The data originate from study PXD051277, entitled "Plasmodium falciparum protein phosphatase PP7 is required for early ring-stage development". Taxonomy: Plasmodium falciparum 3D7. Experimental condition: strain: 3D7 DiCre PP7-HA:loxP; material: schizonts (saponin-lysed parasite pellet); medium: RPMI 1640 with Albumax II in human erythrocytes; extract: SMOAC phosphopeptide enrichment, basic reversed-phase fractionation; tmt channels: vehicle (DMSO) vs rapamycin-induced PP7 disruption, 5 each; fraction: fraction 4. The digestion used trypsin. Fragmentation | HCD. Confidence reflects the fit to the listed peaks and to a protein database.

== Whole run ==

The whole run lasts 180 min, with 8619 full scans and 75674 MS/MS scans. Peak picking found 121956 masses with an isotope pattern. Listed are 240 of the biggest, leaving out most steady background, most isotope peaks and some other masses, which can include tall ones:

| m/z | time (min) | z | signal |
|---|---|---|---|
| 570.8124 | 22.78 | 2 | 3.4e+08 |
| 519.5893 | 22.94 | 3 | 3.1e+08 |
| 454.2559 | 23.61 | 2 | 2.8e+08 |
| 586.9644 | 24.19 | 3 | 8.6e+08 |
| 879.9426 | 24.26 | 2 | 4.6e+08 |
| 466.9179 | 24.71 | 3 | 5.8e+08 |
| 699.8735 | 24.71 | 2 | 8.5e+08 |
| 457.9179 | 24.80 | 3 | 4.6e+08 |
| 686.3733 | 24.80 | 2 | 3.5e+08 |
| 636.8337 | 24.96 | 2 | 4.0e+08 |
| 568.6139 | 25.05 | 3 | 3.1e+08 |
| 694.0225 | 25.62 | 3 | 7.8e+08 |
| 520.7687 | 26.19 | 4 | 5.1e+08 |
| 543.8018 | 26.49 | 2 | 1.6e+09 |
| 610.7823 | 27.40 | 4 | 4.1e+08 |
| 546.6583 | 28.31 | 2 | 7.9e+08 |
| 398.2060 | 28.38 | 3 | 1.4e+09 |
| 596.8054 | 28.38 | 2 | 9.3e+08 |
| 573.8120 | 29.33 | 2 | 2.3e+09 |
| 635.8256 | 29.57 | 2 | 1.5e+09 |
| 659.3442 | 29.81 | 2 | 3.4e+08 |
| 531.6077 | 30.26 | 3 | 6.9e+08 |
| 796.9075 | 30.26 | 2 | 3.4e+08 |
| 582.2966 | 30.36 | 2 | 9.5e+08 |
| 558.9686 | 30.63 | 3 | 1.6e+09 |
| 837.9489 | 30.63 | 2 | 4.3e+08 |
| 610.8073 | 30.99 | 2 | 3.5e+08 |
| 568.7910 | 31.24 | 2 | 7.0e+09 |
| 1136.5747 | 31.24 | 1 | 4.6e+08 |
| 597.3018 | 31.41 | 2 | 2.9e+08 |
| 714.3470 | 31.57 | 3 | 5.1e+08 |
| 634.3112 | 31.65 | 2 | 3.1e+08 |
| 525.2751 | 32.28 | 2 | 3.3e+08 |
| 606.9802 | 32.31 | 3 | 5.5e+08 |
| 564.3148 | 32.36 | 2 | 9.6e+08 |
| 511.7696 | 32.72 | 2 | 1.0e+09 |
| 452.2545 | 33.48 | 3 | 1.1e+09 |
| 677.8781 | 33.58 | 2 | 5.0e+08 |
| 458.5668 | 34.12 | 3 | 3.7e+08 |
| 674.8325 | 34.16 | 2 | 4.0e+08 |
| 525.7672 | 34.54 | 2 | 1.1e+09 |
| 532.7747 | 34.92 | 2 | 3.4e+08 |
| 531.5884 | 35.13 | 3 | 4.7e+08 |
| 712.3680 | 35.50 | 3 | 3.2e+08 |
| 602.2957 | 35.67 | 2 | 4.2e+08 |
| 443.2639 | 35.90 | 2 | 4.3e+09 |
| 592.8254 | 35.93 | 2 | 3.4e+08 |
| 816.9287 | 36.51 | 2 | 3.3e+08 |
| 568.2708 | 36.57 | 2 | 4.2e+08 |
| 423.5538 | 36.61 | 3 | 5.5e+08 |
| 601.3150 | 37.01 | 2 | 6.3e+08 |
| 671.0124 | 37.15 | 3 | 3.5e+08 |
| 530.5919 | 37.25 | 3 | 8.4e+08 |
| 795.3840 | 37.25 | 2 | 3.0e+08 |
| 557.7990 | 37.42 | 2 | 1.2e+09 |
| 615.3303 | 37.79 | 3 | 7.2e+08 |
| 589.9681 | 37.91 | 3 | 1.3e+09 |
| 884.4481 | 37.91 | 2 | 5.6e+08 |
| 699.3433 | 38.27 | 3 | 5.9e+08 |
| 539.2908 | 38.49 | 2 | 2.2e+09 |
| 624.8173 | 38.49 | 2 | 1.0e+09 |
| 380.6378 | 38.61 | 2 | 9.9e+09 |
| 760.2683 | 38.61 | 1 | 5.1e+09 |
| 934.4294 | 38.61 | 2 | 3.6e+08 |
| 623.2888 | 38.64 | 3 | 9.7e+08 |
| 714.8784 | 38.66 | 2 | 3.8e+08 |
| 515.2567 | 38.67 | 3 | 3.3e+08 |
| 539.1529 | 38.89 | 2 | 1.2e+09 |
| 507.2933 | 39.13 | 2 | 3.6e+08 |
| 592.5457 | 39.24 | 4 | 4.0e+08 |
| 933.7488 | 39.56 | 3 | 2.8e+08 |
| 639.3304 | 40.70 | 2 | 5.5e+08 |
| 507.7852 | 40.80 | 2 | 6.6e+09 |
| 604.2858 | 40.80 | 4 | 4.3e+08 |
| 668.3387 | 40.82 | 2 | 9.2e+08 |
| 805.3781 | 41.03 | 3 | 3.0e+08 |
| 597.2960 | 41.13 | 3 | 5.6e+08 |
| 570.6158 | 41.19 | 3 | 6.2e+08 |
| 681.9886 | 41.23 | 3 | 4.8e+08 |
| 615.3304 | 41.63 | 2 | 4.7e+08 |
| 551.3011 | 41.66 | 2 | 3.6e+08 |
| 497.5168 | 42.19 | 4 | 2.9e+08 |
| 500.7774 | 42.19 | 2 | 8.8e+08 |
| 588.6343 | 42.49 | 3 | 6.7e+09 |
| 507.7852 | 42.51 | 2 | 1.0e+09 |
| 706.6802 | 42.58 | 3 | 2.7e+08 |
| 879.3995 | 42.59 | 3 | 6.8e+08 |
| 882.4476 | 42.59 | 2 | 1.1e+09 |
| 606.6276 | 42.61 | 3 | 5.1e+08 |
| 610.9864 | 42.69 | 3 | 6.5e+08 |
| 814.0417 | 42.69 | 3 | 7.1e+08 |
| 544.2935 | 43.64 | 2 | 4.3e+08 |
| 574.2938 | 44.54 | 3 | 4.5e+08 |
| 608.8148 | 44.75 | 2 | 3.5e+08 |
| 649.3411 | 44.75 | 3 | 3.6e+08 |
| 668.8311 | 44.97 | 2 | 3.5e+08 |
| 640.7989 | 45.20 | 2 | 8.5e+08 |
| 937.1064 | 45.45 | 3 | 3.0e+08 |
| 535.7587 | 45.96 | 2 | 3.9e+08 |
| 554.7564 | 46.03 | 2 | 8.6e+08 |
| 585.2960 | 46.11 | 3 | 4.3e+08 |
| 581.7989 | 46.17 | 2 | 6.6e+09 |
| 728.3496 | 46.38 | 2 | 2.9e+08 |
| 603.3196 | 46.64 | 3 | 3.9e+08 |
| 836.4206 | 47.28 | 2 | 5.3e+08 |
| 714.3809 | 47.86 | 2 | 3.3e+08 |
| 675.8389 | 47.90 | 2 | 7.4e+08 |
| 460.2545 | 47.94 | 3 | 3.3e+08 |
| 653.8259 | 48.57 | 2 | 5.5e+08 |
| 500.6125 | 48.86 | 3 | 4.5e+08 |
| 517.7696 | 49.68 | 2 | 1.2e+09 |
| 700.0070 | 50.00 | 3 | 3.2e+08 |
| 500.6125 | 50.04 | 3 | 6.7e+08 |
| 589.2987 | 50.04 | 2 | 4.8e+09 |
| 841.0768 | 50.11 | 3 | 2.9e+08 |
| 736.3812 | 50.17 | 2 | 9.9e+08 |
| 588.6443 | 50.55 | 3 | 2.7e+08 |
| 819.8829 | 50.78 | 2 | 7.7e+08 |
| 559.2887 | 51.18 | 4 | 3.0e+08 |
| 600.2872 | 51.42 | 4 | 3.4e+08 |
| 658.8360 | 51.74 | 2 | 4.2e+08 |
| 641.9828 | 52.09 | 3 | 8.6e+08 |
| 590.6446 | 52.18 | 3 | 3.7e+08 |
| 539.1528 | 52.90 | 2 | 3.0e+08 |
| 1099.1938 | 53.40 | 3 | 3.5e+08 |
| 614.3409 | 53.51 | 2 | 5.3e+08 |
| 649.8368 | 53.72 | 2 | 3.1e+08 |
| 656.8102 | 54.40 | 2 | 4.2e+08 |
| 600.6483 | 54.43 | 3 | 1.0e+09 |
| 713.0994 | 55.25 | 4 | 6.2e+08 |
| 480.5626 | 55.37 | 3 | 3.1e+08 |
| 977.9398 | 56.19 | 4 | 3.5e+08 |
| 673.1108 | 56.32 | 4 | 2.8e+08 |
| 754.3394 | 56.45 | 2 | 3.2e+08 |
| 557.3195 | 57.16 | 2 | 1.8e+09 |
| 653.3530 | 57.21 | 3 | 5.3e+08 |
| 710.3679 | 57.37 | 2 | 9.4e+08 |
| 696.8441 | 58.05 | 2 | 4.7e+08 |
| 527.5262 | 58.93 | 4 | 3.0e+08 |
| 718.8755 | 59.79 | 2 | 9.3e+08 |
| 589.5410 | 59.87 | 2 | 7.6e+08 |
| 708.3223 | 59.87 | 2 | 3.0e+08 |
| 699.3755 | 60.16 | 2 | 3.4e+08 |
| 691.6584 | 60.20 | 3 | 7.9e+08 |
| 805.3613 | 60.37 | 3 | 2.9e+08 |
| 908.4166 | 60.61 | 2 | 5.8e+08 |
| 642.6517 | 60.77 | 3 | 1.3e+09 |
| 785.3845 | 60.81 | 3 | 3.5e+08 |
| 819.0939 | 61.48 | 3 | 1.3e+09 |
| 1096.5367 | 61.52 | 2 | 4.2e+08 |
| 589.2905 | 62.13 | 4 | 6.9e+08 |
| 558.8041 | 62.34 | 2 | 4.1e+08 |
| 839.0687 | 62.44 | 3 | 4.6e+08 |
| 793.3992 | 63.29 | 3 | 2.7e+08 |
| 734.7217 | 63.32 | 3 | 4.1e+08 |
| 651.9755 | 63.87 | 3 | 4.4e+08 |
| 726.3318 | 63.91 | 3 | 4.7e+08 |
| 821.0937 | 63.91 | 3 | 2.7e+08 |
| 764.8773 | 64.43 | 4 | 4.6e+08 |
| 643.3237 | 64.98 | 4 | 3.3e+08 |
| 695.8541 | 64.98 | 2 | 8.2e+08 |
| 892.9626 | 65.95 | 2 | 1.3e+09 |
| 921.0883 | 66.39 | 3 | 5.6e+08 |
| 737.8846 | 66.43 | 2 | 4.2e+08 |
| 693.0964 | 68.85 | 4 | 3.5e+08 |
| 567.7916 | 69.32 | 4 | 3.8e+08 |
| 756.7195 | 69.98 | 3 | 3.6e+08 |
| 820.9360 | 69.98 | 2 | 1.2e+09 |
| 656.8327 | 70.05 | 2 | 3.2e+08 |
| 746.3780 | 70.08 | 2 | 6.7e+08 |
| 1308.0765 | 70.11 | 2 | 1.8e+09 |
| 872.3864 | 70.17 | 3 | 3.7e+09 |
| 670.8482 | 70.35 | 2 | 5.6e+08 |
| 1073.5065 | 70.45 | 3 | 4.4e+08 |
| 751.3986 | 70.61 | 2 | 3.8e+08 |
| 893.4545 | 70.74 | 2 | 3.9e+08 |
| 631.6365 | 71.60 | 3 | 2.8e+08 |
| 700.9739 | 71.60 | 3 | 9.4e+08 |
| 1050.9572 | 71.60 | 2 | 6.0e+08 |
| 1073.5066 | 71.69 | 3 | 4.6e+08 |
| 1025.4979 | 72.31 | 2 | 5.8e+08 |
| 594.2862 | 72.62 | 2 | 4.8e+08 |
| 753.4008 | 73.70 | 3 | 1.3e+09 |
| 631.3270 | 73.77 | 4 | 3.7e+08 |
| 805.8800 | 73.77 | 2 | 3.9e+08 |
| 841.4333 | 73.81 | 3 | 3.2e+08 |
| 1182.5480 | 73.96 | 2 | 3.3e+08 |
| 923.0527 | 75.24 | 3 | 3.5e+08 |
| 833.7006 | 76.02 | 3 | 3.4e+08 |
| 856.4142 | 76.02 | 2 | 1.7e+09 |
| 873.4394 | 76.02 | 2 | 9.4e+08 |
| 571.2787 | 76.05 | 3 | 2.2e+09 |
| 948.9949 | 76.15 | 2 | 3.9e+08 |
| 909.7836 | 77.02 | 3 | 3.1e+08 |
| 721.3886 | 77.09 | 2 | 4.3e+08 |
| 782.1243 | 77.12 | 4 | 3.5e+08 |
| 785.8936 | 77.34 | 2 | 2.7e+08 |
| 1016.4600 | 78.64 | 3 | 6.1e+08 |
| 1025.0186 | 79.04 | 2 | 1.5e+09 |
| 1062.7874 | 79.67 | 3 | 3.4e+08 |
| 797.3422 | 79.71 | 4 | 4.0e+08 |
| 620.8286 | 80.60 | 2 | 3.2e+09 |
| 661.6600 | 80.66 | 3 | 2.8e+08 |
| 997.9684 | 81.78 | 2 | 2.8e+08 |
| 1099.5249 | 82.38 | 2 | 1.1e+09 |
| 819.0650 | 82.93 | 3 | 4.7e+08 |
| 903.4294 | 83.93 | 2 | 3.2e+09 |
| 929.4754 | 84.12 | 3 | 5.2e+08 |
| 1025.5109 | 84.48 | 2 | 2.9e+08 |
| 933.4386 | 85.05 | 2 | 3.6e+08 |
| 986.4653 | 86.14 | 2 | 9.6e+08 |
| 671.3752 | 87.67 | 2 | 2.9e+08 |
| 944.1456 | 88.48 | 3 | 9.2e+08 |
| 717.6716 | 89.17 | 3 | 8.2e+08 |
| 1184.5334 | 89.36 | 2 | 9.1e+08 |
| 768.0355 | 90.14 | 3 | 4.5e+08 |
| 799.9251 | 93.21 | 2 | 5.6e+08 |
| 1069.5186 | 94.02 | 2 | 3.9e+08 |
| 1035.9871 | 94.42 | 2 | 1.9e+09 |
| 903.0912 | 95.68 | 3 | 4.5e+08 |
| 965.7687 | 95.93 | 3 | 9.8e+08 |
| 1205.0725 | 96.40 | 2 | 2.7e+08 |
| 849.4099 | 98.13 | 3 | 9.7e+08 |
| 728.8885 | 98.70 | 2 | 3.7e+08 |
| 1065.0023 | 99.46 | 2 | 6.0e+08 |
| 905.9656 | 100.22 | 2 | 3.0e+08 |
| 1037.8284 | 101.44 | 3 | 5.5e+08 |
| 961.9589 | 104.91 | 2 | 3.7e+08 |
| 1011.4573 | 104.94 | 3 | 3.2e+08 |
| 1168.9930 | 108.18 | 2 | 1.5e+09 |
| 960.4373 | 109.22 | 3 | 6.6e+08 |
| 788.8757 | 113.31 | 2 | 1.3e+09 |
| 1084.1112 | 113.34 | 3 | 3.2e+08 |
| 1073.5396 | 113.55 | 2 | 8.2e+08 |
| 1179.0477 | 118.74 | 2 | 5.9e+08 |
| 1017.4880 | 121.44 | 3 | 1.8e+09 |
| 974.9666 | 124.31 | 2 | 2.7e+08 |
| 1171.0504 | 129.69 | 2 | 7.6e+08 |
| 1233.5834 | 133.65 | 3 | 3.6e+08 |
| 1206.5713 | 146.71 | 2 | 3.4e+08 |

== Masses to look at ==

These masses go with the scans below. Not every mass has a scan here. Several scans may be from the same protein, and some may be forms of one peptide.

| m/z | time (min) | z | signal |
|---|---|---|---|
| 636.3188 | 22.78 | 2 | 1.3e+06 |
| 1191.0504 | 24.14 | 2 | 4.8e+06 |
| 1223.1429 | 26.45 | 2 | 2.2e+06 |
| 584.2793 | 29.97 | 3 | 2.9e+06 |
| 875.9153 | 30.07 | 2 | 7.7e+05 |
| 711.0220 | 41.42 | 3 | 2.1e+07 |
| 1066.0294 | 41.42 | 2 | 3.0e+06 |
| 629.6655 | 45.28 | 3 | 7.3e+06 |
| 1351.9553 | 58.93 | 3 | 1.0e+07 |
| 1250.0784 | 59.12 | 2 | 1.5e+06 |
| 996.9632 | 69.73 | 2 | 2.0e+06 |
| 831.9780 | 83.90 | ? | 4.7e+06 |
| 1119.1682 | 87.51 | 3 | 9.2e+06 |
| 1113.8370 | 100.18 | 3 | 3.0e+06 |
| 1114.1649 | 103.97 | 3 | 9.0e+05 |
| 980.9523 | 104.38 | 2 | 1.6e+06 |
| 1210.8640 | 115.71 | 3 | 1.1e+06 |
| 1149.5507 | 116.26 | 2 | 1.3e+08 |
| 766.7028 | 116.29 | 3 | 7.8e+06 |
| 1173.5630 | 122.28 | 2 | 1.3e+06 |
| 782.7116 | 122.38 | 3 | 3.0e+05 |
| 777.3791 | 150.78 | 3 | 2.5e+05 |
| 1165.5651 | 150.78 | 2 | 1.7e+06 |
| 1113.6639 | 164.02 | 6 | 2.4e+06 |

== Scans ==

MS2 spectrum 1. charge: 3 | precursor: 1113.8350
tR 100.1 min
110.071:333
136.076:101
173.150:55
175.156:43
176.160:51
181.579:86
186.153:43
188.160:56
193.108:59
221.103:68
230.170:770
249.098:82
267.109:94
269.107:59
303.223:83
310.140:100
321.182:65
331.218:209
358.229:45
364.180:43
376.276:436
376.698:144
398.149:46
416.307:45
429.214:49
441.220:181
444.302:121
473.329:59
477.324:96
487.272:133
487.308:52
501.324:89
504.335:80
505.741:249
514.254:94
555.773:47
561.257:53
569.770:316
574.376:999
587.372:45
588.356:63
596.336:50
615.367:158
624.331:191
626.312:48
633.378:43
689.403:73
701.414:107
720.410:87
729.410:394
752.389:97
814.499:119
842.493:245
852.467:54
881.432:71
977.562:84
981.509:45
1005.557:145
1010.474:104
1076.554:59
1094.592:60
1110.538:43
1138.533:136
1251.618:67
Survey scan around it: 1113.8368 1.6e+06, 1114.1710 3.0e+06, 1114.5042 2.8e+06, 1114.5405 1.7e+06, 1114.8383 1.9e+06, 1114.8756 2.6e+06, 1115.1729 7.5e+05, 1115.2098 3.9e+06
Top candidate: [+229.1629]-TLGNNLYMNNES[+79.9663]GDEHM[+15.9949]LEYDPTK[+229.1629]
How sure: weak
Could also be: [+229.1629]-TLGNNLYM[+15.9949]NNES[+79.9663]GDEHMLEYDPTK[+229.1629] [very weak]
Same sequence; the site is what is uncertain.
From: Uncharacterized protein (PF3D7_1352400, A0A5K1K907)
Assignments, assuming the first: 574.38 -> y3 | 230.17 -> whole tag | 376.28 -> y1 | 729.41 -> b5 | 110.07 -> Imm-H | 842.49 -> b6 | 331.22 -> b1 | 615.37 -> b4 | 1005.56 -> b7 | 444.30 -> b2 | 814.50 -> a6 | 701.41 -> a5 | 136.08 -> Imm-Y | 477.32 -> y2 | 267.11 -> internal-EH | 501.32 -> b3 | 977.56 -> a7 | 303.22 -> a1 | 249.10 -> internal-EH-H2O | 689.40 -> y4 | 1094.59 -> y7 | 473.33 -> a3 | 852.47 -> y5 | 416.31 -> a2 | 981.51 -> y6 | 587.37 -> a4

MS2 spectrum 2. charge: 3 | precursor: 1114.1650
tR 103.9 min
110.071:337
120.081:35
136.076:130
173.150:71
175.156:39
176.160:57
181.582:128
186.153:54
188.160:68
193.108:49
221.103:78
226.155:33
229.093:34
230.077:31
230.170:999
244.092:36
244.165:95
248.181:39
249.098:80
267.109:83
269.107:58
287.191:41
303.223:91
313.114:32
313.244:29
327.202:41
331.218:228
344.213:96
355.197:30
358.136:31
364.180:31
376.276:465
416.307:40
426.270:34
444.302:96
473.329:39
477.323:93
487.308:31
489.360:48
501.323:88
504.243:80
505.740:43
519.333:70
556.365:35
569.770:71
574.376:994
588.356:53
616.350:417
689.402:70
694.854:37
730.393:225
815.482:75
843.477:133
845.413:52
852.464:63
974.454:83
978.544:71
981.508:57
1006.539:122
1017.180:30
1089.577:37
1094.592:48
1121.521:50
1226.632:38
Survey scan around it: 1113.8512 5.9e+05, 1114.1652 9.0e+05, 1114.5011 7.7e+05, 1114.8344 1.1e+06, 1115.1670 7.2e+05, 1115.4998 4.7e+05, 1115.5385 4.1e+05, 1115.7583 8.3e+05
Top candidate: [+229.1629]-TLGN[+0.9840]NLY[+79.9663]M[+15.9949]NNESGDEHMLEYDPTK[+229.1629]
How sure: strong
From: Uncharacterized protein (PF3D7_1352400, A0A5K1K907)
Assignments: 230.17 -> whole tag | 574.38 -> y3 | 376.28 -> y1 | 616.35 -> b4 | 110.07 -> Imm-H | 331.22 -> b1 | 730.39 -> b5 | 843.48 -> b6 | 136.08 -> Imm-Y | 444.30 -> b2 | 477.32 -> y2 | 303.22 -> a1 | 501.32 -> b3 | 267.11 -> internal-EH | 249.10 -> internal-EH-H2O | 815.48 -> a6 | 689.40 -> y4 | 852.46 -> y5 | 269.11 -> internal-HM | 981.51 -> y6 | 588.36 -> a4 | 1094.59 -> y7 | 416.31 -> a2 | 473.33 -> a3 | 244.09 -> internal-NE | 556.37 -> y3-H2O | 229.09 -> internal-NN | 230.08 -> internal-N[+0.9840]N | 358.14 -> internal-NNE

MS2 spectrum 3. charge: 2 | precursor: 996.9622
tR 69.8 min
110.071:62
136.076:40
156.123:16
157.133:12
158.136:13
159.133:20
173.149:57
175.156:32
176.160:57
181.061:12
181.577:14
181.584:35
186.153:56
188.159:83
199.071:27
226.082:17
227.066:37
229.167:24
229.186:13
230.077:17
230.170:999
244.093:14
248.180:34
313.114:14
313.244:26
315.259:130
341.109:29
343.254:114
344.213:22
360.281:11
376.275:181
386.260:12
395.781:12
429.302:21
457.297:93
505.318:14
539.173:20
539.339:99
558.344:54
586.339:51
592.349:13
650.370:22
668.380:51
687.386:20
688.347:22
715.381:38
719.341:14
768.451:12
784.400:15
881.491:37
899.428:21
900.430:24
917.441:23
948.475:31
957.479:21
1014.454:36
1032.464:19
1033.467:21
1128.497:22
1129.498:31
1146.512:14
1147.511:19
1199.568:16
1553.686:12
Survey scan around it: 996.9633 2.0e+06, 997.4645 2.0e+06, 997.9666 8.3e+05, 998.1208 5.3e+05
Top candidate: [+229.1629]-INEES[+79.9663]DDNVEYK[+229.1629]
How sure: very strong
From: Uncharacterized protein (PF3D7_0524500, Q8I3M0)
Assignments: 230.17 -> whole tag | 376.28 -> y1 | 315.26 -> a1 | 343.25 -> b1 | 539.34 -> y2 | 457.30 -> b2 | 558.34 -> a3 | 668.38 -> y3 | 586.34 -> b3 | 136.08 -> Imm-Y | 715.38 -> b4 | 881.49 -> y5 | 1014.45 -> b7-H3PO4 | 900.43 -> b6-H3PO4 13C | 650.37 -> y3-H2O | 1128.50 -> b8-H3PO4 | 899.43 -> b6-H3PO4 | 429.30 -> a2 | 687.39 -> a4 | 784.40 -> b5-H3PO4

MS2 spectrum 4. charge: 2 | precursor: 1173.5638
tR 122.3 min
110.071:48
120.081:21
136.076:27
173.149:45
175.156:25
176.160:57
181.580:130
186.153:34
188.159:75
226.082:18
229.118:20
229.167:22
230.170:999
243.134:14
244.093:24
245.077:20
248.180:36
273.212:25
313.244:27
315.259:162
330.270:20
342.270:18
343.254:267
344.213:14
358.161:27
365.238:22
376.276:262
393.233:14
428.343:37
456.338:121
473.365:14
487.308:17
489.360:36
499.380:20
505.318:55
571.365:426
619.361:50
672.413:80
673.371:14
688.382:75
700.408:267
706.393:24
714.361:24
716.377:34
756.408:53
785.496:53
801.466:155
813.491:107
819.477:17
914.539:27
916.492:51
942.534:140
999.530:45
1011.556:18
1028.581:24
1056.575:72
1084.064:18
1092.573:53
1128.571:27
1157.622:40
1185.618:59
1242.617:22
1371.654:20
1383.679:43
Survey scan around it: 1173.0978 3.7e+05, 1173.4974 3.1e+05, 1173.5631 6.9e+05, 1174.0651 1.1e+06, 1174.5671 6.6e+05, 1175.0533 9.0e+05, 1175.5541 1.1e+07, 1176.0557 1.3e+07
Top candidate: [+229.1629]-LLDELENEM[+15.9949]DIS[+79.9663]NEK[+229.1629]
How sure: very strong
From: Syntaxin-6, putative (PF3D7_1452500, Q8IKV1)
Assignments: 230.17 -> whole tag | 571.37 -> b3 | 343.25 -> b1 | 700.41 -> b4 | 376.28 -> y1 | 315.26 -> a1 | 801.47 -> y5-H3PO4 | 942.53 -> b6 | 456.34 -> b2 | 813.49 -> b5 | 672.41 -> a4 | 688.38 -> y4-H3PO4 | 1056.58 -> b7 | 1185.62 -> b8 | 505.32 -> y2 | 785.50 -> a5 | 916.49 -> y6-H3PO4 | 619.36 -> y3 | 1383.68 -> b10-CH4SO | 1157.62 -> a8 | 428.34 -> a2 | 914.54 -> a6 | 358.16 -> internal-LDE | 244.09 -> internal-EN | 1028.58 -> a7 | 245.08 -> internal-DE | 229.12 -> internal-LD | 226.08 -> internal-EN-H2O | 487.31 -> y2-H2O | 243.13 -> internal-EL

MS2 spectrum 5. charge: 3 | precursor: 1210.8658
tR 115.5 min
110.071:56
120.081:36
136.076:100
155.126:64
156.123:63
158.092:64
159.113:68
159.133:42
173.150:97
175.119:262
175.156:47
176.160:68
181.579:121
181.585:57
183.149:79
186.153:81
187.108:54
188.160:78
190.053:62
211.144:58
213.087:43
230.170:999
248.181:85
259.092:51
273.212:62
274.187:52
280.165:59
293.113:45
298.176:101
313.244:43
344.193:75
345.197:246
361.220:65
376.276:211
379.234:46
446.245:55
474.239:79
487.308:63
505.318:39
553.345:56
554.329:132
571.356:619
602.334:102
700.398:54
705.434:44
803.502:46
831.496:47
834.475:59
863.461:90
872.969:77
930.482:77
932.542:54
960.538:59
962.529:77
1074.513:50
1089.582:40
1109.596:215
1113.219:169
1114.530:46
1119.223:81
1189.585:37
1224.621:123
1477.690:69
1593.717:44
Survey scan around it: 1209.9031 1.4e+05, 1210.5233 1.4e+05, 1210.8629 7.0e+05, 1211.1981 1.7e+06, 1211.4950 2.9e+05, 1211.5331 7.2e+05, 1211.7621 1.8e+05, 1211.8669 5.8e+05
Top candidate: [+229.1629]-DEK[+229.1629]EES[+79.9663]NK[+229.1629]DDS[+79.9663]S[+79.9663]DDFVYEPLSVR
How sure: strong
From: RNA helicase (PF3D7_0527900, A0A5K1K8X8)
Assignments: 230.17 -> whole tag | 571.36 -> y5 | 175.12 -> y1 | 345.20 -> b1 | 1109.60 -> y9 | 554.33 -> y5-NH3 | 1224.62 -> y10 | 298.18 -> internal-PLS | 136.08 -> Imm-Y | 863.46 -> y7 | 474.24 -> b2 | 183.15 -> internal-PL-CO | 930.48 -> b10-H3PO4^2 | 962.53 -> y8 | 872.97 -> b9-H3PO4^2 | 344.19 -> y3-NH3 | 159.11 -> internal-SV-CO | 361.22 -> y3 | 158.09 -> y1-NH3 | 487.31 -> internal-EK[+229.1629] | 960.54 -> b4 | 280.17 -> internal-PLS-H2O | 211.14 -> internal-PL | 553.35 -> y5-H2O | 446.25 -> a2 | 187.11 -> internal-SV | 700.40 -> y6 | 932.54 -> a4 | 274.19 -> y2 | 259.09 -> internal-EE | 831.50 -> b3 | 803.50 -> a3 | 293.11 -> internal-YE | 1089.58 -> b5 | 120.08 -> Imm-F

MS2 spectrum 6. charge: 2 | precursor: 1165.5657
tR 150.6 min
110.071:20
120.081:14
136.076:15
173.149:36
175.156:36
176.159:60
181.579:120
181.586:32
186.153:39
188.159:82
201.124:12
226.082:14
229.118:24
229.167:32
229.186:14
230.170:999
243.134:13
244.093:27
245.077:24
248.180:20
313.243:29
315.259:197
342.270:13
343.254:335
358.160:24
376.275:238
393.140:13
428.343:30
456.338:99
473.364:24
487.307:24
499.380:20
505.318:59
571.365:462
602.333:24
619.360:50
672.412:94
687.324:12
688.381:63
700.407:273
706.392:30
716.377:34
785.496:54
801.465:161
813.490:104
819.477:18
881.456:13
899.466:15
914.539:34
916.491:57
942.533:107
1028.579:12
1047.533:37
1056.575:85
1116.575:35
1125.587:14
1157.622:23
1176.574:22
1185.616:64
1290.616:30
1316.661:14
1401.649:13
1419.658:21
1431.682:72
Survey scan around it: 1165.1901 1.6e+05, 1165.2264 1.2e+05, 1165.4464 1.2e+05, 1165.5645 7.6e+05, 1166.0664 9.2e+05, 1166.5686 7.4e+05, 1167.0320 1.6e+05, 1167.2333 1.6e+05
Relative to scan 4, the neutral mass is about 16.00 Da lighter. Shared peaks include scan 4's b4, b5, b6, b7, b8, y1, y2 and y3.
Top candidate: [+229.1629]-LLDELENEMDIS[+79.9663]NEK[+229.1629]
How sure: very strong
From: Syntaxin-6, putative (PF3D7_1452500, Q8IKV1)
Assignments: 230.17 -> whole tag | 571.37 -> b3 | 343.25 -> b1 | 700.41 -> b4 | 376.28 -> y1 | 315.26 -> a1 | 801.47 -> y5-H3PO4 | 942.53 -> b6 | 813.49 -> b5 | 456.34 -> b2 | 672.41 -> a4 | 1056.58 -> b7 | 1431.68 -> b10 | 1185.62 -> b8 | 688.38 -> y4-H3PO4 | 505.32 -> y2 | 916.49 -> y6-H3PO4 | 785.50 -> a5 | 619.36 -> y3 | 1047.53 -> y7-H3PO4 | 1116.58 -> precursor-H3PO4^2 | 914.54 -> a6 | 428.34 -> a2 | 1290.62 -> y9-H3PO4 | 244.09 -> internal-EN | 487.31 -> y2-H2O | 229.12 -> internal-LD | 358.16 -> internal-LDE | 602.33 -> y3-NH3 | 245.08 -> internal-DE | 1157.62 -> a8 | 1176.57 -> y8-H3PO4 | 1419.66 -> y10-H3PO4 | 226.08 -> internal-EN-H2O | 1316.66 -> b9 | 243.13 -> internal-EL | 201.12 -> internal-LD-CO | 1028.58 -> a7

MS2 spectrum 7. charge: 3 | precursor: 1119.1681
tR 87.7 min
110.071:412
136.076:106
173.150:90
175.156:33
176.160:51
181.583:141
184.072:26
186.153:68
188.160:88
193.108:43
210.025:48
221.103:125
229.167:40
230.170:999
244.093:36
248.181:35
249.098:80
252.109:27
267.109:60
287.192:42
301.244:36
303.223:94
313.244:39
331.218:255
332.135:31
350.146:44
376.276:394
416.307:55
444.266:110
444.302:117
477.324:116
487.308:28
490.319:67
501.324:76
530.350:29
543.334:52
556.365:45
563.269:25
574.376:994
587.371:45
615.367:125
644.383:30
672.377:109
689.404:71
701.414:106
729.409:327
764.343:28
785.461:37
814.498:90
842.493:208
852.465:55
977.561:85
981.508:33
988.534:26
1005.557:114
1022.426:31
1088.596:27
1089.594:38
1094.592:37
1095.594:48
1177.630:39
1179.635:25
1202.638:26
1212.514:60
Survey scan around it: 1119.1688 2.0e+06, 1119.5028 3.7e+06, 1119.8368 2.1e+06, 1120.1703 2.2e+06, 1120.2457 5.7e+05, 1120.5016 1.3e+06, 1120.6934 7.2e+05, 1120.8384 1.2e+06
Relative to scan 2, the neutral mass is about 15.01 Da heavier. The peaks in common include that scan's b3, y1, y2, y3, y4, y5, y6 and y7.
Top candidate: [+229.1629]-TLGNNLYM[+15.9949]NNES[+79.9663]GDEHM[+15.9949]LEYDPTK[+229.1629]
How sure: strong
From: Uncharacterized protein (PF3D7_1352400, A0A5K1K907)
Assignments: 230.17 -> whole tag | 574.38 -> y3 | 110.07 -> Imm-H | 376.28 -> y1 | 729.41 -> b5 | 331.22 -> b1 | 842.49 -> b6 | 615.37 -> b4 | 444.30 -> b2 | 477.32 -> y2 | 1005.56 -> b7 | 672.38 -> y4-NH3 | 136.08 -> Imm-Y | 701.41 -> a5 | 303.22 -> a1 | 814.50 -> a6 | 977.56 -> a7 | 249.10 -> internal-EH-H2O | 501.32 -> b3 | 689.40 -> y4 | 267.11 -> internal-EH | 416.31 -> a2 | 852.47 -> y5 | 1095.59 -> y7 13C | 587.37 -> a4 | 556.37 -> y3-H2O | 1177.63 -> y8-CH4SO | 1094.59 -> y7 | 244.09 -> internal-NE | 981.51 -> y6 | 1088.60 -> b8-CH4SO | 988.53 -> b7-NH3 | 1202.64 -> b9-CH4SO

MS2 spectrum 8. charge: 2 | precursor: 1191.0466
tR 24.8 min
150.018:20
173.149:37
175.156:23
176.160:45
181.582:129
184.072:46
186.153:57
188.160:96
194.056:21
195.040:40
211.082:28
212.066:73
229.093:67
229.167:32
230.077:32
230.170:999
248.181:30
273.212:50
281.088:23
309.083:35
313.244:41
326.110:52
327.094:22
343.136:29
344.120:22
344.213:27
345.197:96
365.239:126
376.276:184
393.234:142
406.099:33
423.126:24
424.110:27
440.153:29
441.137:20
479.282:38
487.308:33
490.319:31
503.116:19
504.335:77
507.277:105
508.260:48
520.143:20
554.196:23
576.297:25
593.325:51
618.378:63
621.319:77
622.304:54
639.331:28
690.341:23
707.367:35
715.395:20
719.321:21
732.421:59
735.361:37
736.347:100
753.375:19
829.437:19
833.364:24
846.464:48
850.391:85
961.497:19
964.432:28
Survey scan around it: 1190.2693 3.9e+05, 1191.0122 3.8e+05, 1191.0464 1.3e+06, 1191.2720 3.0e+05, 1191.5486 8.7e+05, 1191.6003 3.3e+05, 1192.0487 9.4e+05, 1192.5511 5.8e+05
Top candidate: [+229.1629]-YNNNDNNNNNNENNK[+229.1629]N
How sure: very strong
From: Uncharacterized protein (PF3D7_0314800, C0H475)
Assignments: 230.17 -> whole tag | 393.23 -> b1 | 365.24 -> a1 | 507.28 -> b2 | 850.39 -> b5 | 621.32 -> b3 | 593.33 -> a3 | 479.28 -> a2 | 735.36 -> b4 | 707.37 -> a4 | 490.32 -> y2 | 964.43 -> b6 | 833.36 -> b5-NH3 | 829.44 -> y5-H2O | 961.50 -> y6

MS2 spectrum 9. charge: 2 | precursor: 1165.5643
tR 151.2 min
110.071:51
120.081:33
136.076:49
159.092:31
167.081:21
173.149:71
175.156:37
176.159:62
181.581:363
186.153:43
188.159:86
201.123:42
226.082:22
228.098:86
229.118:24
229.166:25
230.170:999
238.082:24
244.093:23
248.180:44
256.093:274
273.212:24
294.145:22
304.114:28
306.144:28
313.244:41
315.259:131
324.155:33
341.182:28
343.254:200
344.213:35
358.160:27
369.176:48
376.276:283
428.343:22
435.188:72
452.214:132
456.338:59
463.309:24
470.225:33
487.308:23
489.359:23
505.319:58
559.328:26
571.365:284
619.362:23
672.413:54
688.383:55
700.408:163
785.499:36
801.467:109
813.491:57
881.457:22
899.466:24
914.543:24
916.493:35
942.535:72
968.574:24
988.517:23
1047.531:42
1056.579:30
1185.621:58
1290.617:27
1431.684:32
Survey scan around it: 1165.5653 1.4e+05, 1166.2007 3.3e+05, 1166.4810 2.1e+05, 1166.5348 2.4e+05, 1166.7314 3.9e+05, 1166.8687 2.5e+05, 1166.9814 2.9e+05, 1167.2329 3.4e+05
Same precursor as scan 6. Shared peaks include that scan's b5, b6, b7, b8, b10, y1, y2 and y3.
Top candidate: [+229.1629]-LLDELENEMDIS[+79.9663]NEK[+229.1629]
How sure: very strong
From: Syntaxin-6, putative (PF3D7_1452500, Q8IKV1)
Assignments: 230.17 -> whole tag | 571.37 -> b3 | 376.28 -> y1 | 343.25 -> b1 | 700.41 -> b4 | 315.26 -> a1 | 801.47 -> y5-H3PO4 | 942.54 -> b6 | 456.34 -> b2 | 1185.62 -> b8 | 505.32 -> y2 | 813.49 -> b5 | 688.38 -> y4-H3PO4 | 672.41 -> a4 | 1047.53 -> y7-H3PO4 | 785.50 -> a5 | 916.49 -> y6-H3PO4 | 1431.68 -> b10 | 1056.58 -> b7 | 1290.62 -> y9-H3PO4 | 358.16 -> internal-LDE | 914.54 -> a6 | 619.36 -> y3 | 487.31 -> y2-H2O | 428.34 -> a2

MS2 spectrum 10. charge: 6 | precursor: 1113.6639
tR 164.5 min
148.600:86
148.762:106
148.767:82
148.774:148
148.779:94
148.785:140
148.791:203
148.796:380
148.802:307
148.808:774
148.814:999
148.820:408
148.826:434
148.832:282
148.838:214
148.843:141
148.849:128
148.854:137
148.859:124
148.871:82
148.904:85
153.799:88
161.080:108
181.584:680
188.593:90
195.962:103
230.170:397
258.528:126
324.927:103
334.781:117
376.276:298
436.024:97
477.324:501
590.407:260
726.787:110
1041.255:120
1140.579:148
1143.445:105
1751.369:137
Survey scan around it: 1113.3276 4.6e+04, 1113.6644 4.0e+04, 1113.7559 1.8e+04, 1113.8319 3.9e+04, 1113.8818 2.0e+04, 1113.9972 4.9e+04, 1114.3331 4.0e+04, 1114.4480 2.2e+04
Top candidate: unknown

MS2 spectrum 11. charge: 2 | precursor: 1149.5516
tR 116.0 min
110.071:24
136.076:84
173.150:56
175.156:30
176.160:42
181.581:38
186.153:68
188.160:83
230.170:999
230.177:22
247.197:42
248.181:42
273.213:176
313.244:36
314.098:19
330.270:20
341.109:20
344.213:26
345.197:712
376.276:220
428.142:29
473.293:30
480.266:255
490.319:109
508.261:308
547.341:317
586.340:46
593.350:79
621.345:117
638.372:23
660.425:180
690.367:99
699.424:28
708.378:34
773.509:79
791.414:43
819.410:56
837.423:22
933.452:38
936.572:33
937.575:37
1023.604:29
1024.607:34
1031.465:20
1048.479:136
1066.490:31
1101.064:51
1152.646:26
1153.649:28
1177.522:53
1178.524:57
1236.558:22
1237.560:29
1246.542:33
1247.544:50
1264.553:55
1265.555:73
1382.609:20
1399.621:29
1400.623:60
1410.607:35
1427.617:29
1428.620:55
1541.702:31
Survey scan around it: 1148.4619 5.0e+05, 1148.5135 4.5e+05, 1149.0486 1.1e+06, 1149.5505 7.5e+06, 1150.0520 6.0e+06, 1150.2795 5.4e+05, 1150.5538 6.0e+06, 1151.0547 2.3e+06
Top candidate: [+229.1629]-DYLS[+79.9663]ENDESYLLGNK[+229.1629]
How sure: very strong
From: Uncharacterized protein (PF3D7_1352400, A0A5K1K907)
Assignments: 230.17 -> whole tag | 345.20 -> b1 | 547.34 -> y3 | 508.26 -> b2 | 480.27 -> a2 | 376.28 -> y1 | 660.43 -> y4 | 1048.48 -> b7-H3PO4 | 621.35 -> b3 | 490.32 -> y2 | 690.37 -> b4-H3PO4 | 136.08 -> Imm-Y | 773.51 -> y5 | 593.35 -> a3 | 1265.56 -> b9-H3PO4 13C | 1178.52 -> b8-H3PO4 13C | 819.41 -> b5-H3PO4 | 1264.55 -> b9-H3PO4 | 1177.52 -> b8-H3PO4 | 933.45 -> b6-H3PO4 | 937.58 -> y6 13C | 1024.61 -> y7 13C | 936.57 -> y6 | 473.29 -> y2-NH3 | 1023.60 -> y7 | 1427.62 -> b10-H3PO4 | 1153.65 -> y8 13C | 1152.65 -> y8

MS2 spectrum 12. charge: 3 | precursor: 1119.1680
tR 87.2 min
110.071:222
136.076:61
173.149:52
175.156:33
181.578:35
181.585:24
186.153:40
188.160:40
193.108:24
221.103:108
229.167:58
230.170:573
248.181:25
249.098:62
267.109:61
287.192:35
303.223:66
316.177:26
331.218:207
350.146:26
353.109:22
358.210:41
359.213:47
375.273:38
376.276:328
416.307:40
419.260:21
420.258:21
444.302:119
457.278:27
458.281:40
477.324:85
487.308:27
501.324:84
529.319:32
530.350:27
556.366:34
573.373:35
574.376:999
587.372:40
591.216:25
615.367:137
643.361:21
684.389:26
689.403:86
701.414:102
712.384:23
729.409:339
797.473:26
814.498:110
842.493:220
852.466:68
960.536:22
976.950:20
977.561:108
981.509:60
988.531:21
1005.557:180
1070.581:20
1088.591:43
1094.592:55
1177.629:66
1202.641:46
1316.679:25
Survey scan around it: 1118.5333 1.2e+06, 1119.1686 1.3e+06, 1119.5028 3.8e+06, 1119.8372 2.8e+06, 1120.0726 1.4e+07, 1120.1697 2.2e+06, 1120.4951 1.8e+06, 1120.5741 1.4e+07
The same precursor as scan 7. Recurring here: that scan's b7, y1, y2, y3, y4, y5, y6 and y7.
Top candidate: [+229.1629]-TLGNNLYM[+15.9949]NNES[+79.9663]GDEHM[+15.9949]LEYDPTK[+229.1629]
How sure: very strong
From: Uncharacterized protein (PF3D7_1352400, A0A5K1K907)
Assignments: 574.38 -> y3 | 230.17 -> whole tag | 729.41 -> b5 | 376.28 -> y1 | 110.07 -> Imm-H | 842.49 -> b6 | 331.22 -> b1 | 1005.56 -> b7 | 615.37 -> b4 | 444.30 -> b2 | 814.50 -> a6 | 977.56 -> a7 | 701.41 -> a5 | 689.40 -> y4 | 477.32 -> y2 | 501.32 -> b3 | 852.47 -> y5 | 303.22 -> a1 | 1177.63 -> y8-CH4SO | 249.10 -> internal-EH-H2O | 136.08 -> Imm-Y | 267.11 -> internal-EH | 981.51 -> y6 | 1094.59 -> y7 | 1202.64 -> b9-CH4SO | 1088.59 -> b8-CH4SO | 587.37 -> a4 | 416.31 -> a2 | 556.37 -> y3-H2O | 1316.68 -> b10-CH4SO | 712.38 -> b5-NH3 | 988.53 -> b7-NH3

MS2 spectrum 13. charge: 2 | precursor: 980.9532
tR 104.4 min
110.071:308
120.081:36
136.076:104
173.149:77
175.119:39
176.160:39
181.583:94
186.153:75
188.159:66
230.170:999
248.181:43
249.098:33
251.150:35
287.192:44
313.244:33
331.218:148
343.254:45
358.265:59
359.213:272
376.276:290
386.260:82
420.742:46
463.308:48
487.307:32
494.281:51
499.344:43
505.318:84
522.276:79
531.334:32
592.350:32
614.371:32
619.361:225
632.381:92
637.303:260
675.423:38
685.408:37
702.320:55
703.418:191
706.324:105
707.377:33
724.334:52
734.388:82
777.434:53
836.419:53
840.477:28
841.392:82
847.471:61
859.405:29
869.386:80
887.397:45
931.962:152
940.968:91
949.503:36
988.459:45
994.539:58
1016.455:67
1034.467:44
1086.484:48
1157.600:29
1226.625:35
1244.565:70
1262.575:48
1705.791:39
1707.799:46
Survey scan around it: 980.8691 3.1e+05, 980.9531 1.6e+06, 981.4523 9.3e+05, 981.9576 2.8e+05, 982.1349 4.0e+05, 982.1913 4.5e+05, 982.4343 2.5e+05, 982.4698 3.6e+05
Top candidate: [+229.1629]-EYDS[+79.9663]YFLDNEK[+229.1629]
How sure: very strong
From: Uncharacterized protein (PF3D7_0314800, C0H475)
Assignments: 230.17 -> whole tag | 376.28 -> y1 | 359.21 -> b1 | 637.30 -> b3 | 619.36 -> y3 | 931.96 -> precursor-H3PO4^2 | 331.22 -> a1 | 706.32 -> b4-H3PO4 | 136.08 -> Imm-Y | 505.32 -> y2 | 734.39 -> y4 | 869.39 -> b5-H3PO4 | 522.28 -> b2 | 1244.57 -> b8-H3PO4 | 1016.46 -> b6-H3PO4 | 847.47 -> y5 | 358.27 -> y1-H2O | 994.54 -> y6 | 494.28 -> a2 | 120.08 -> Imm-F | 1226.63 -> y8-H3PO4 | 487.31 -> y2-H2O | 1157.60 -> y7

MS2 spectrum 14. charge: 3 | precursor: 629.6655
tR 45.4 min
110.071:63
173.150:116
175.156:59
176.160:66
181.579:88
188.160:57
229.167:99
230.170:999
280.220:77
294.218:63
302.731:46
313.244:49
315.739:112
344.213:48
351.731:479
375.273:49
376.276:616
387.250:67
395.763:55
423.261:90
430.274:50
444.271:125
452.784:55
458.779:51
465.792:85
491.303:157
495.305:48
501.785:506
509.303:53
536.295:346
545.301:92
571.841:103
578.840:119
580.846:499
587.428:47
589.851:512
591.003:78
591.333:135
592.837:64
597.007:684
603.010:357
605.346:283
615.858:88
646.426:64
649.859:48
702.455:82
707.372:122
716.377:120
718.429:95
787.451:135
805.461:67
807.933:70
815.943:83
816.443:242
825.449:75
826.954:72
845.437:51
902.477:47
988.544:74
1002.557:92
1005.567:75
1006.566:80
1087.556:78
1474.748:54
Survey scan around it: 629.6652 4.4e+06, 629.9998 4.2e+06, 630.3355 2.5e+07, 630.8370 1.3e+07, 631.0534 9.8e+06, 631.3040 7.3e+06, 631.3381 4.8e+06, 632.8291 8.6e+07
Top candidate: [+229.1629]-K[+229.1629]DANDS[+79.9663]INDK[+229.1629]
How sure: very strong
From: RNA helicase (PF3D7_0527900, A0A5K1K8X8)
Assignments: 230.17 -> whole tag | 597.01 -> precursor-H3PO4^3 | 376.28 -> y1 | 501.79 -> b5^2 | 351.73 -> b2^2 | 536.30 -> b6-H3PO4^2 | 605.35 -> y3 | 491.30 -> y2 | 787.45 -> y5-H3PO4 | 444.27 -> b4^2 | 707.37 -> b9-H3PO4^2 | 718.43 -> y4 | 1002.56 -> b5 | 702.46 -> b2 | 1087.56 -> y8-H3PO4 | 387.25 -> b3^2 | 592.84 -> b7-H3PO4^2 | 294.22 -> b1^2 | 649.86 -> b8-H3PO4^2 | 902.48 -> y6-H3PO4 | 587.43 -> b1

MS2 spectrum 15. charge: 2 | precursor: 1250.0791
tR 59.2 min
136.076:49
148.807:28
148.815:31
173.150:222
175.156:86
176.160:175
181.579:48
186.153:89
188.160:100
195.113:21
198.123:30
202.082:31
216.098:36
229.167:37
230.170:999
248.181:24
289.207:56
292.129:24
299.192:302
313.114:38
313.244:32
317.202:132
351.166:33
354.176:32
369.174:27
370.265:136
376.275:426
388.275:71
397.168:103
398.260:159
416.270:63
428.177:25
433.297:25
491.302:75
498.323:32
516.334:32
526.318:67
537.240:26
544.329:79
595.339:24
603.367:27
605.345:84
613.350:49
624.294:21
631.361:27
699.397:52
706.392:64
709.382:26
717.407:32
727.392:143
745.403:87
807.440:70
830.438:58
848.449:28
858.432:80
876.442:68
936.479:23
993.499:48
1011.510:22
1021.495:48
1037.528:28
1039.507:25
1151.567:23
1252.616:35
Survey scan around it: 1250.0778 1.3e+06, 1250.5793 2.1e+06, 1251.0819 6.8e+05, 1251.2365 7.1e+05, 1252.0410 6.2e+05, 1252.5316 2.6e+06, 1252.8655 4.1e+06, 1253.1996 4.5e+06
Top candidate: [+229.1629]-SVQSNMYQT[+79.9663]NTETTNDK[+229.1629]
How sure: moderate
Could also be: [+229.1629]-SVQSNMY[+79.9663]QTNTETTNDK[+229.1629] [very weak]; [+229.1629]-S[+79.9663]VQSNMYQTNTETTNDK[+229.1629] [very weak]
Same sequence; the site is what is uncertain.
From: Thioredoxin-like protein, putative (PF3D7_1124200, A0A143ZYU5)
Assignments, assuming the first: 230.17 -> whole tag | 376.28 -> y1 | 398.26 -> b2-H2O | 727.39 -> b5-H2O | 317.20 -> b1 | 745.40 -> b5 | 605.35 -> y3 | 858.43 -> b6-H2O | 544.33 -> b3 | 491.30 -> y2 | 388.28 -> a2 | 807.44 -> y5 | 876.44 -> b6 | 526.32 -> b3-H2O | 706.39 -> y4 | 416.27 -> b2 | 289.21 -> a1 | 136.08 -> Imm-Y | 613.35 -> b4-H2O | 1021.50 -> b7-H2O | 717.41 -> a5 | 516.33 -> a3 | 848.45 -> a6 | 1037.53 -> y7 | 631.36 -> b4 | 603.37 -> a4 | 1039.51 -> b7 | 936.48 -> y6 | 1151.57 -> y8 | 1011.51 -> a7

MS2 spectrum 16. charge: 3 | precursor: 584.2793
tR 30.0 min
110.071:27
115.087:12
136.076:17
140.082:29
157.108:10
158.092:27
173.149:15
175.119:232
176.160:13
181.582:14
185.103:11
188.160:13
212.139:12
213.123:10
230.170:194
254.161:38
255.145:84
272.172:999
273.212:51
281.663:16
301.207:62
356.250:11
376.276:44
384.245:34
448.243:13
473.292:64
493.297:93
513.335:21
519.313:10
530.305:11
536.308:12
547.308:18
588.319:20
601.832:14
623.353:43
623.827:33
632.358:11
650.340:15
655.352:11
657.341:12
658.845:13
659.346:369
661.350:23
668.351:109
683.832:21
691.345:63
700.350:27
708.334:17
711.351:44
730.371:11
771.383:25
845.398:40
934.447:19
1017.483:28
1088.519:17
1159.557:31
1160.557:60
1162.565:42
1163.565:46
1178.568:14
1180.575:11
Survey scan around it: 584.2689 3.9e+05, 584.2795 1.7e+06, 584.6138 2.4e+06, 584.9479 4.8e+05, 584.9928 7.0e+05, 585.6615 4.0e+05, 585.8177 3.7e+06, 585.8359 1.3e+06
Top candidate: [+229.1629]-AM[+15.9949]YNS[+79.9663]DK[+229.1629]DPR
How sure: strong
From: Uncharacterized protein (PF3D7_1352400, A0A5K1K907)
Assignments: 272.17 -> y2 | 175.12 -> y1 | 230.17 -> whole tag | 255.15 -> y2-NH3 | 473.29 -> internal-DK[+229.1629] | 691.35 -> b8-H3PO4^2 | 301.21 -> b1 | 273.21 -> a1 | 254.16 -> y2-H2O | 384.25 -> b2-CH4SO | 158.09 -> y1-NH3 | 661.35 -> b4-CH4SO | 588.32 -> internal-DK[+229.1629]D | 547.31 -> b3-CH4SO | 708.33 -> b4-NH3 | 136.08 -> Imm-Y | 448.24 -> b2 | 157.11 -> y1-H2O

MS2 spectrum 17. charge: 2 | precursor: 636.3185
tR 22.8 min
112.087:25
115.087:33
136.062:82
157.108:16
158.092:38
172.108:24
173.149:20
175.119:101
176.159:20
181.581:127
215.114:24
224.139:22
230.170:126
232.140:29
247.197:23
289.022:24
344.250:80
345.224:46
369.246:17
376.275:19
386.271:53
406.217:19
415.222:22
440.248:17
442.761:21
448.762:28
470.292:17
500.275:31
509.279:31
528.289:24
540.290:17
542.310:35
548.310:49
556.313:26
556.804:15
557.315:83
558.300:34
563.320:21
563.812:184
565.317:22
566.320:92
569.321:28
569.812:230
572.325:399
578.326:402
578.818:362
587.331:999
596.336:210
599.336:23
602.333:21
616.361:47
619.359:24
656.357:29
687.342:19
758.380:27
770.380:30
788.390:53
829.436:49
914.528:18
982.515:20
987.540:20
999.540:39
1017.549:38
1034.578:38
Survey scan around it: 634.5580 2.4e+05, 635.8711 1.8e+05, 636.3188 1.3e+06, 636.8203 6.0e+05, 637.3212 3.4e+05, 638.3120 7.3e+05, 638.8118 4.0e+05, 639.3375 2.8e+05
Top candidate: [+229.1629]-RTEGSS[+79.9663]LGR
How sure: moderate
Could also be: [+229.1629]-RTEGS[+79.9663]SLGR [very weak]
Same sequence; the site is what is uncertain.
From: Uncharacterized protein (PF3D7_1352400, A0A5K1K907)
Assignments, assuming the first: 587.33 -> precursor-H3PO4^2 | 230.17 -> whole tag | 175.12 -> y1 | 386.27 -> b1 | 788.39 -> y8-H3PO4 | 829.44 -> b6-H3PO4 | 616.36 -> b3 | 345.22 -> y3 | 999.54 -> b8-H3PO4 | 158.09 -> y1-NH3 | 558.30 -> y6-H3PO4 | 500.28 -> b8-H3PO4^2 | 232.14 -> y2 | 656.36 -> b4-NH3 | 112.09 -> Imm-R-NH3 | 215.11 -> y2-NH3 | 599.34 -> b3-NH3 | 415.22 -> b6-H3PO4^2 | 687.34 -> y7-H3PO4 | 470.29 -> b2-NH3 | 157.11 -> y1-H2O

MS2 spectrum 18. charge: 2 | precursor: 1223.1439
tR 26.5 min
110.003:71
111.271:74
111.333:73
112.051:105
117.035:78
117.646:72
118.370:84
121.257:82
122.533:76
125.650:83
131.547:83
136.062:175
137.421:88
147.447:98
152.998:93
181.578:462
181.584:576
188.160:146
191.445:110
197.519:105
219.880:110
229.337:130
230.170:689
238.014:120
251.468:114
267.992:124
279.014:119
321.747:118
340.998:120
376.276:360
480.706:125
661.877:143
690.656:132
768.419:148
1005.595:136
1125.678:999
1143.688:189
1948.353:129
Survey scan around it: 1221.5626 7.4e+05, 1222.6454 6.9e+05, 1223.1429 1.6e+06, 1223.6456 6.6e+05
Top candidate: no peptide assigned

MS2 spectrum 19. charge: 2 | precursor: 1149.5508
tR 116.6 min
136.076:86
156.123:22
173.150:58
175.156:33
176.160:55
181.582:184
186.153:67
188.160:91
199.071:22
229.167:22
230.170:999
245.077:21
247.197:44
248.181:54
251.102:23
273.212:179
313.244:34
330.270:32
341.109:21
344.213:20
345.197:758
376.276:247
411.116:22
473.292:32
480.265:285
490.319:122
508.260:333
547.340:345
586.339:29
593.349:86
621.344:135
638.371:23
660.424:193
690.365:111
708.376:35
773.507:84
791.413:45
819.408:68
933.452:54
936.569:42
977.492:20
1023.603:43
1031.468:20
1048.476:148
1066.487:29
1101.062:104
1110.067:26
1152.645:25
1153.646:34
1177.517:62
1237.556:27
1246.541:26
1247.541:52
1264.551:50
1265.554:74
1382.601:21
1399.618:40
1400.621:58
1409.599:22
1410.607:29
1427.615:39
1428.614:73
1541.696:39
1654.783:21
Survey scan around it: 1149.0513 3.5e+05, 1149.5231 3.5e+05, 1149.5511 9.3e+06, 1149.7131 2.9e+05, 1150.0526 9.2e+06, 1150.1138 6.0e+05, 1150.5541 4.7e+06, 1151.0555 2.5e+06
The same precursor as scan 11. The peaks in common include scan 11's y1, y2, y3, y4, y5, y6, y7 and y8.
Top candidate: [+229.1629]-DYLS[+79.9663]ENDESYLLGNK[+229.1629]
How sure: very strong
From: Uncharacterized protein (PF3D7_1352400, A0A5K1K907)
Assignments: 230.17 -> whole tag | 345.20 -> b1 | 547.34 -> y3 | 508.26 -> b2 | 480.27 -> a2 | 376.28 -> y1 | 660.42 -> y4 | 1048.48 -> b7-H3PO4 | 621.34 -> b3 | 490.32 -> y2 | 690.37 -> b4-H3PO4 | 593.35 -> a3 | 136.08 -> Imm-Y | 773.51 -> y5 | 1265.55 -> b9-H3PO4 13C | 819.41 -> b5-H3PO4 | 1177.52 -> b8-H3PO4 | 933.45 -> b6-H3PO4 | 1264.55 -> b9-H3PO4 | 1023.60 -> y7 | 936.57 -> y6 | 1427.62 -> b10-H3PO4 | 1153.65 -> y8 13C | 473.29 -> y2-NH3 | 1152.65 -> y8 | 251.10 -> internal-SY | 245.08 -> internal-DE

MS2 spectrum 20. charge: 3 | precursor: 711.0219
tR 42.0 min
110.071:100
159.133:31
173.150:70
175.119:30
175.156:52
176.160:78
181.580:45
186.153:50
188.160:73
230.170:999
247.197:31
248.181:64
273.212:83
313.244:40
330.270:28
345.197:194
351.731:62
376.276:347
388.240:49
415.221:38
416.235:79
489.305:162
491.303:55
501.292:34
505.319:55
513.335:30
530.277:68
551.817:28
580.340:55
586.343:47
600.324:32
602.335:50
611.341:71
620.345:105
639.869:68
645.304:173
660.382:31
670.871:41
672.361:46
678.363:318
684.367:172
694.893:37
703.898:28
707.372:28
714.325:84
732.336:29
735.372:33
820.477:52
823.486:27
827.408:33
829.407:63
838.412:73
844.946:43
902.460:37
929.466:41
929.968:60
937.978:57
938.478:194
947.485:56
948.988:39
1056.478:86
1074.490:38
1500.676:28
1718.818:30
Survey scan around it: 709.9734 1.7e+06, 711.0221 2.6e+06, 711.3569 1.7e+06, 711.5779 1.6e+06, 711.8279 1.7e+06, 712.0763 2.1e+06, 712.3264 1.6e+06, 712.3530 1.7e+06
Top candidate: [+229.1629]-DANDS[+79.9663]INDK[+229.1629]EDK[+229.1629]
How sure: very strong
From: RNA helicase (PF3D7_0527900, A0A5K1K8X8)
Assignments: 230.17 -> whole tag | 376.28 -> y1 | 678.36 -> precursor-H3PO4^3 | 345.20 -> b1 | 645.30 -> b4 | 489.31 -> y4^2 | 620.35 -> y3 | 1056.48 -> b8-H3PO4 | 714.33 -> b5-H3PO4 | 416.24 -> b2 | 530.28 -> b3 | 829.41 -> b11-H3PO4^2 | 491.30 -> y2 | 602.34 -> y3-H2O | 388.24 -> a2 | 844.95 -> y11-H3PO4^2 | 694.89 -> y8-H3PO4^2 | 827.41 -> b6-H3PO4 | 735.37 -> y8-NH3^2 | 660.38 -> y7^2 | 707.37 -> b9-H3PO4^2

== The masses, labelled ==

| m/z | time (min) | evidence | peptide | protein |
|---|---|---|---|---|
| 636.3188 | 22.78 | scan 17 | [+229.1629]-RTEGSS[+79.9663]LGR (site uncertain) | Uncharacterized protein (A0A5K1K907) |
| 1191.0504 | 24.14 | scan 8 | [+229.1629]-YNNNDNNNNNNENNK[+229.1629]N | Uncharacterized protein (C0H475) |
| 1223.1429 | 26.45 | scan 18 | unassigned | - |
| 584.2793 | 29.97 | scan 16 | [+229.1629]-AM[+15.9949]YNS[+79.9663]DK[+229.1629]DPR | Uncharacterized protein (A0A5K1K907) |
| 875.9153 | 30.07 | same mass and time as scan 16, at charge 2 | [+229.1629]-AM[+15.9949]YNS[+79.9663]DK[+229.1629]DPR | Uncharacterized protein (A0A5K1K907) |
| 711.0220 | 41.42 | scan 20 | [+229.1629]-DANDS[+79.9663]INDK[+229.1629]EDK[+229.1629] | RNA helicase (A0A5K1K8X8) |
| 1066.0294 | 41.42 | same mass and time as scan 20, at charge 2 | [+229.1629]-DANDS[+79.9663]INDK[+229.1629]EDK[+229.1629] | RNA helicase (A0A5K1K8X8) |
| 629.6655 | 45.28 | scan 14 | [+229.1629]-K[+229.1629]DANDS[+79.9663]INDK[+229.1629] | RNA helicase (A0A5K1K8X8) |
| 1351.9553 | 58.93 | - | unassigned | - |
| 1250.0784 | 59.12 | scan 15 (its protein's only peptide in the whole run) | [+229.1629]-SVQSNMYQT[+79.9663]NTETTNDK[+229.1629] (site uncertain) | Thioredoxin-like protein, putative (A0A143ZYU5) (rests on one peptide) |
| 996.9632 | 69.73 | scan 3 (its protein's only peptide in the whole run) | [+229.1629]-INEES[+79.9663]DDNVEYK[+229.1629] | Uncharacterized protein (Q8I3M0) (rests on one peptide) |
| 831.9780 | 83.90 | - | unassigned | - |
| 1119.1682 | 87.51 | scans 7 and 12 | [+229.1629]-TLGNNLYM[+15.9949]NNES[+79.9663]GDEHM[+15.9949]LEYDPTK[+229.1629] | Uncharacterized protein (A0A5K1K907) |
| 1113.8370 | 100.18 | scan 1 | [+229.1629]-TLGNNLYMNNES[+79.9663]GDEHM[+15.9949]LEYDPTK[+229.1629] (site uncertain) | Uncharacterized protein (A0A5K1K907) |
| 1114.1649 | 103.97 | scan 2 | [+229.1629]-TLGN[+0.9840]NLY[+79.9663]M[+15.9949]NNESGDEHMLEYDPTK[+229.1629] | Uncharacterized protein (A0A5K1K907) |
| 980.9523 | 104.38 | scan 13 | [+229.1629]-EYDS[+79.9663]YFLDNEK[+229.1629] | Uncharacterized protein (C0H475) |
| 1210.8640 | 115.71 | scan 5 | [+229.1629]-DEK[+229.1629]EES[+79.9663]NK[+229.1629]DDS[+79.9663]S[+79.9663]DDFVYEPLSVR | RNA helicase (A0A5K1K8X8) |
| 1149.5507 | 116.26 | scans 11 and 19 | [+229.1629]-DYLS[+79.9663]ENDESYLLGNK[+229.1629] | Uncharacterized protein (A0A5K1K907) |
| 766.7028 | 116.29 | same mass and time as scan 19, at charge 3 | [+229.1629]-DYLS[+79.9663]ENDESYLLGNK[+229.1629] | Uncharacterized protein (A0A5K1K907) |
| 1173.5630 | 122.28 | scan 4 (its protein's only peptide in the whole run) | [+229.1629]-LLDELENEM[+15.9949]DIS[+79.9663]NEK[+229.1629] | Syntaxin-6, putative (Q8IKV1) (rests on one peptide) |
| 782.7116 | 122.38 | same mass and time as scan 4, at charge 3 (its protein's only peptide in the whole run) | [+229.1629]-LLDELENEM[+15.9949]DIS[+79.9663]NEK[+229.1629] | Syntaxin-6, putative (Q8IKV1) (rests on one peptide) |
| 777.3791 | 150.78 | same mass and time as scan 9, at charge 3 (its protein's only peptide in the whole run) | [+229.1629]-LLDELENEMDIS[+79.9663]NEK[+229.1629] | Syntaxin-6, putative (Q8IKV1) (rests on one peptide) |
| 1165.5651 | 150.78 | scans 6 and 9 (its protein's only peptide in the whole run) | [+229.1629]-LLDELENEMDIS[+79.9663]NEK[+229.1629] | Syntaxin-6, putative (Q8IKV1) (rests on one peptide) |
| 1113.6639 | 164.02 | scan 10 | unassigned | - |

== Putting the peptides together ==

- Scans 1, 2, 7, 11, 12, 16, 17 and 19: 4 peptides of Uncharacterized protein (PF3D7_1352400, A0A5K1K907). These scans cover residues 85-93, 940-963, 1240-1254 and 1393-1402 of its 1594 residues.
- Scans 5, 14 and 20: 3 peptides of RNA helicase (PF3D7_0527900, A0A5K1K8X8). These scans cover residues 14-36 and 69-81 of its 665 residues.
- Scans 8 and 13: 2 peptides of Uncharacterized protein (PF3D7_0314800, C0H475). These scans cover residues 589-604 and 809-819 of its 1040 residues.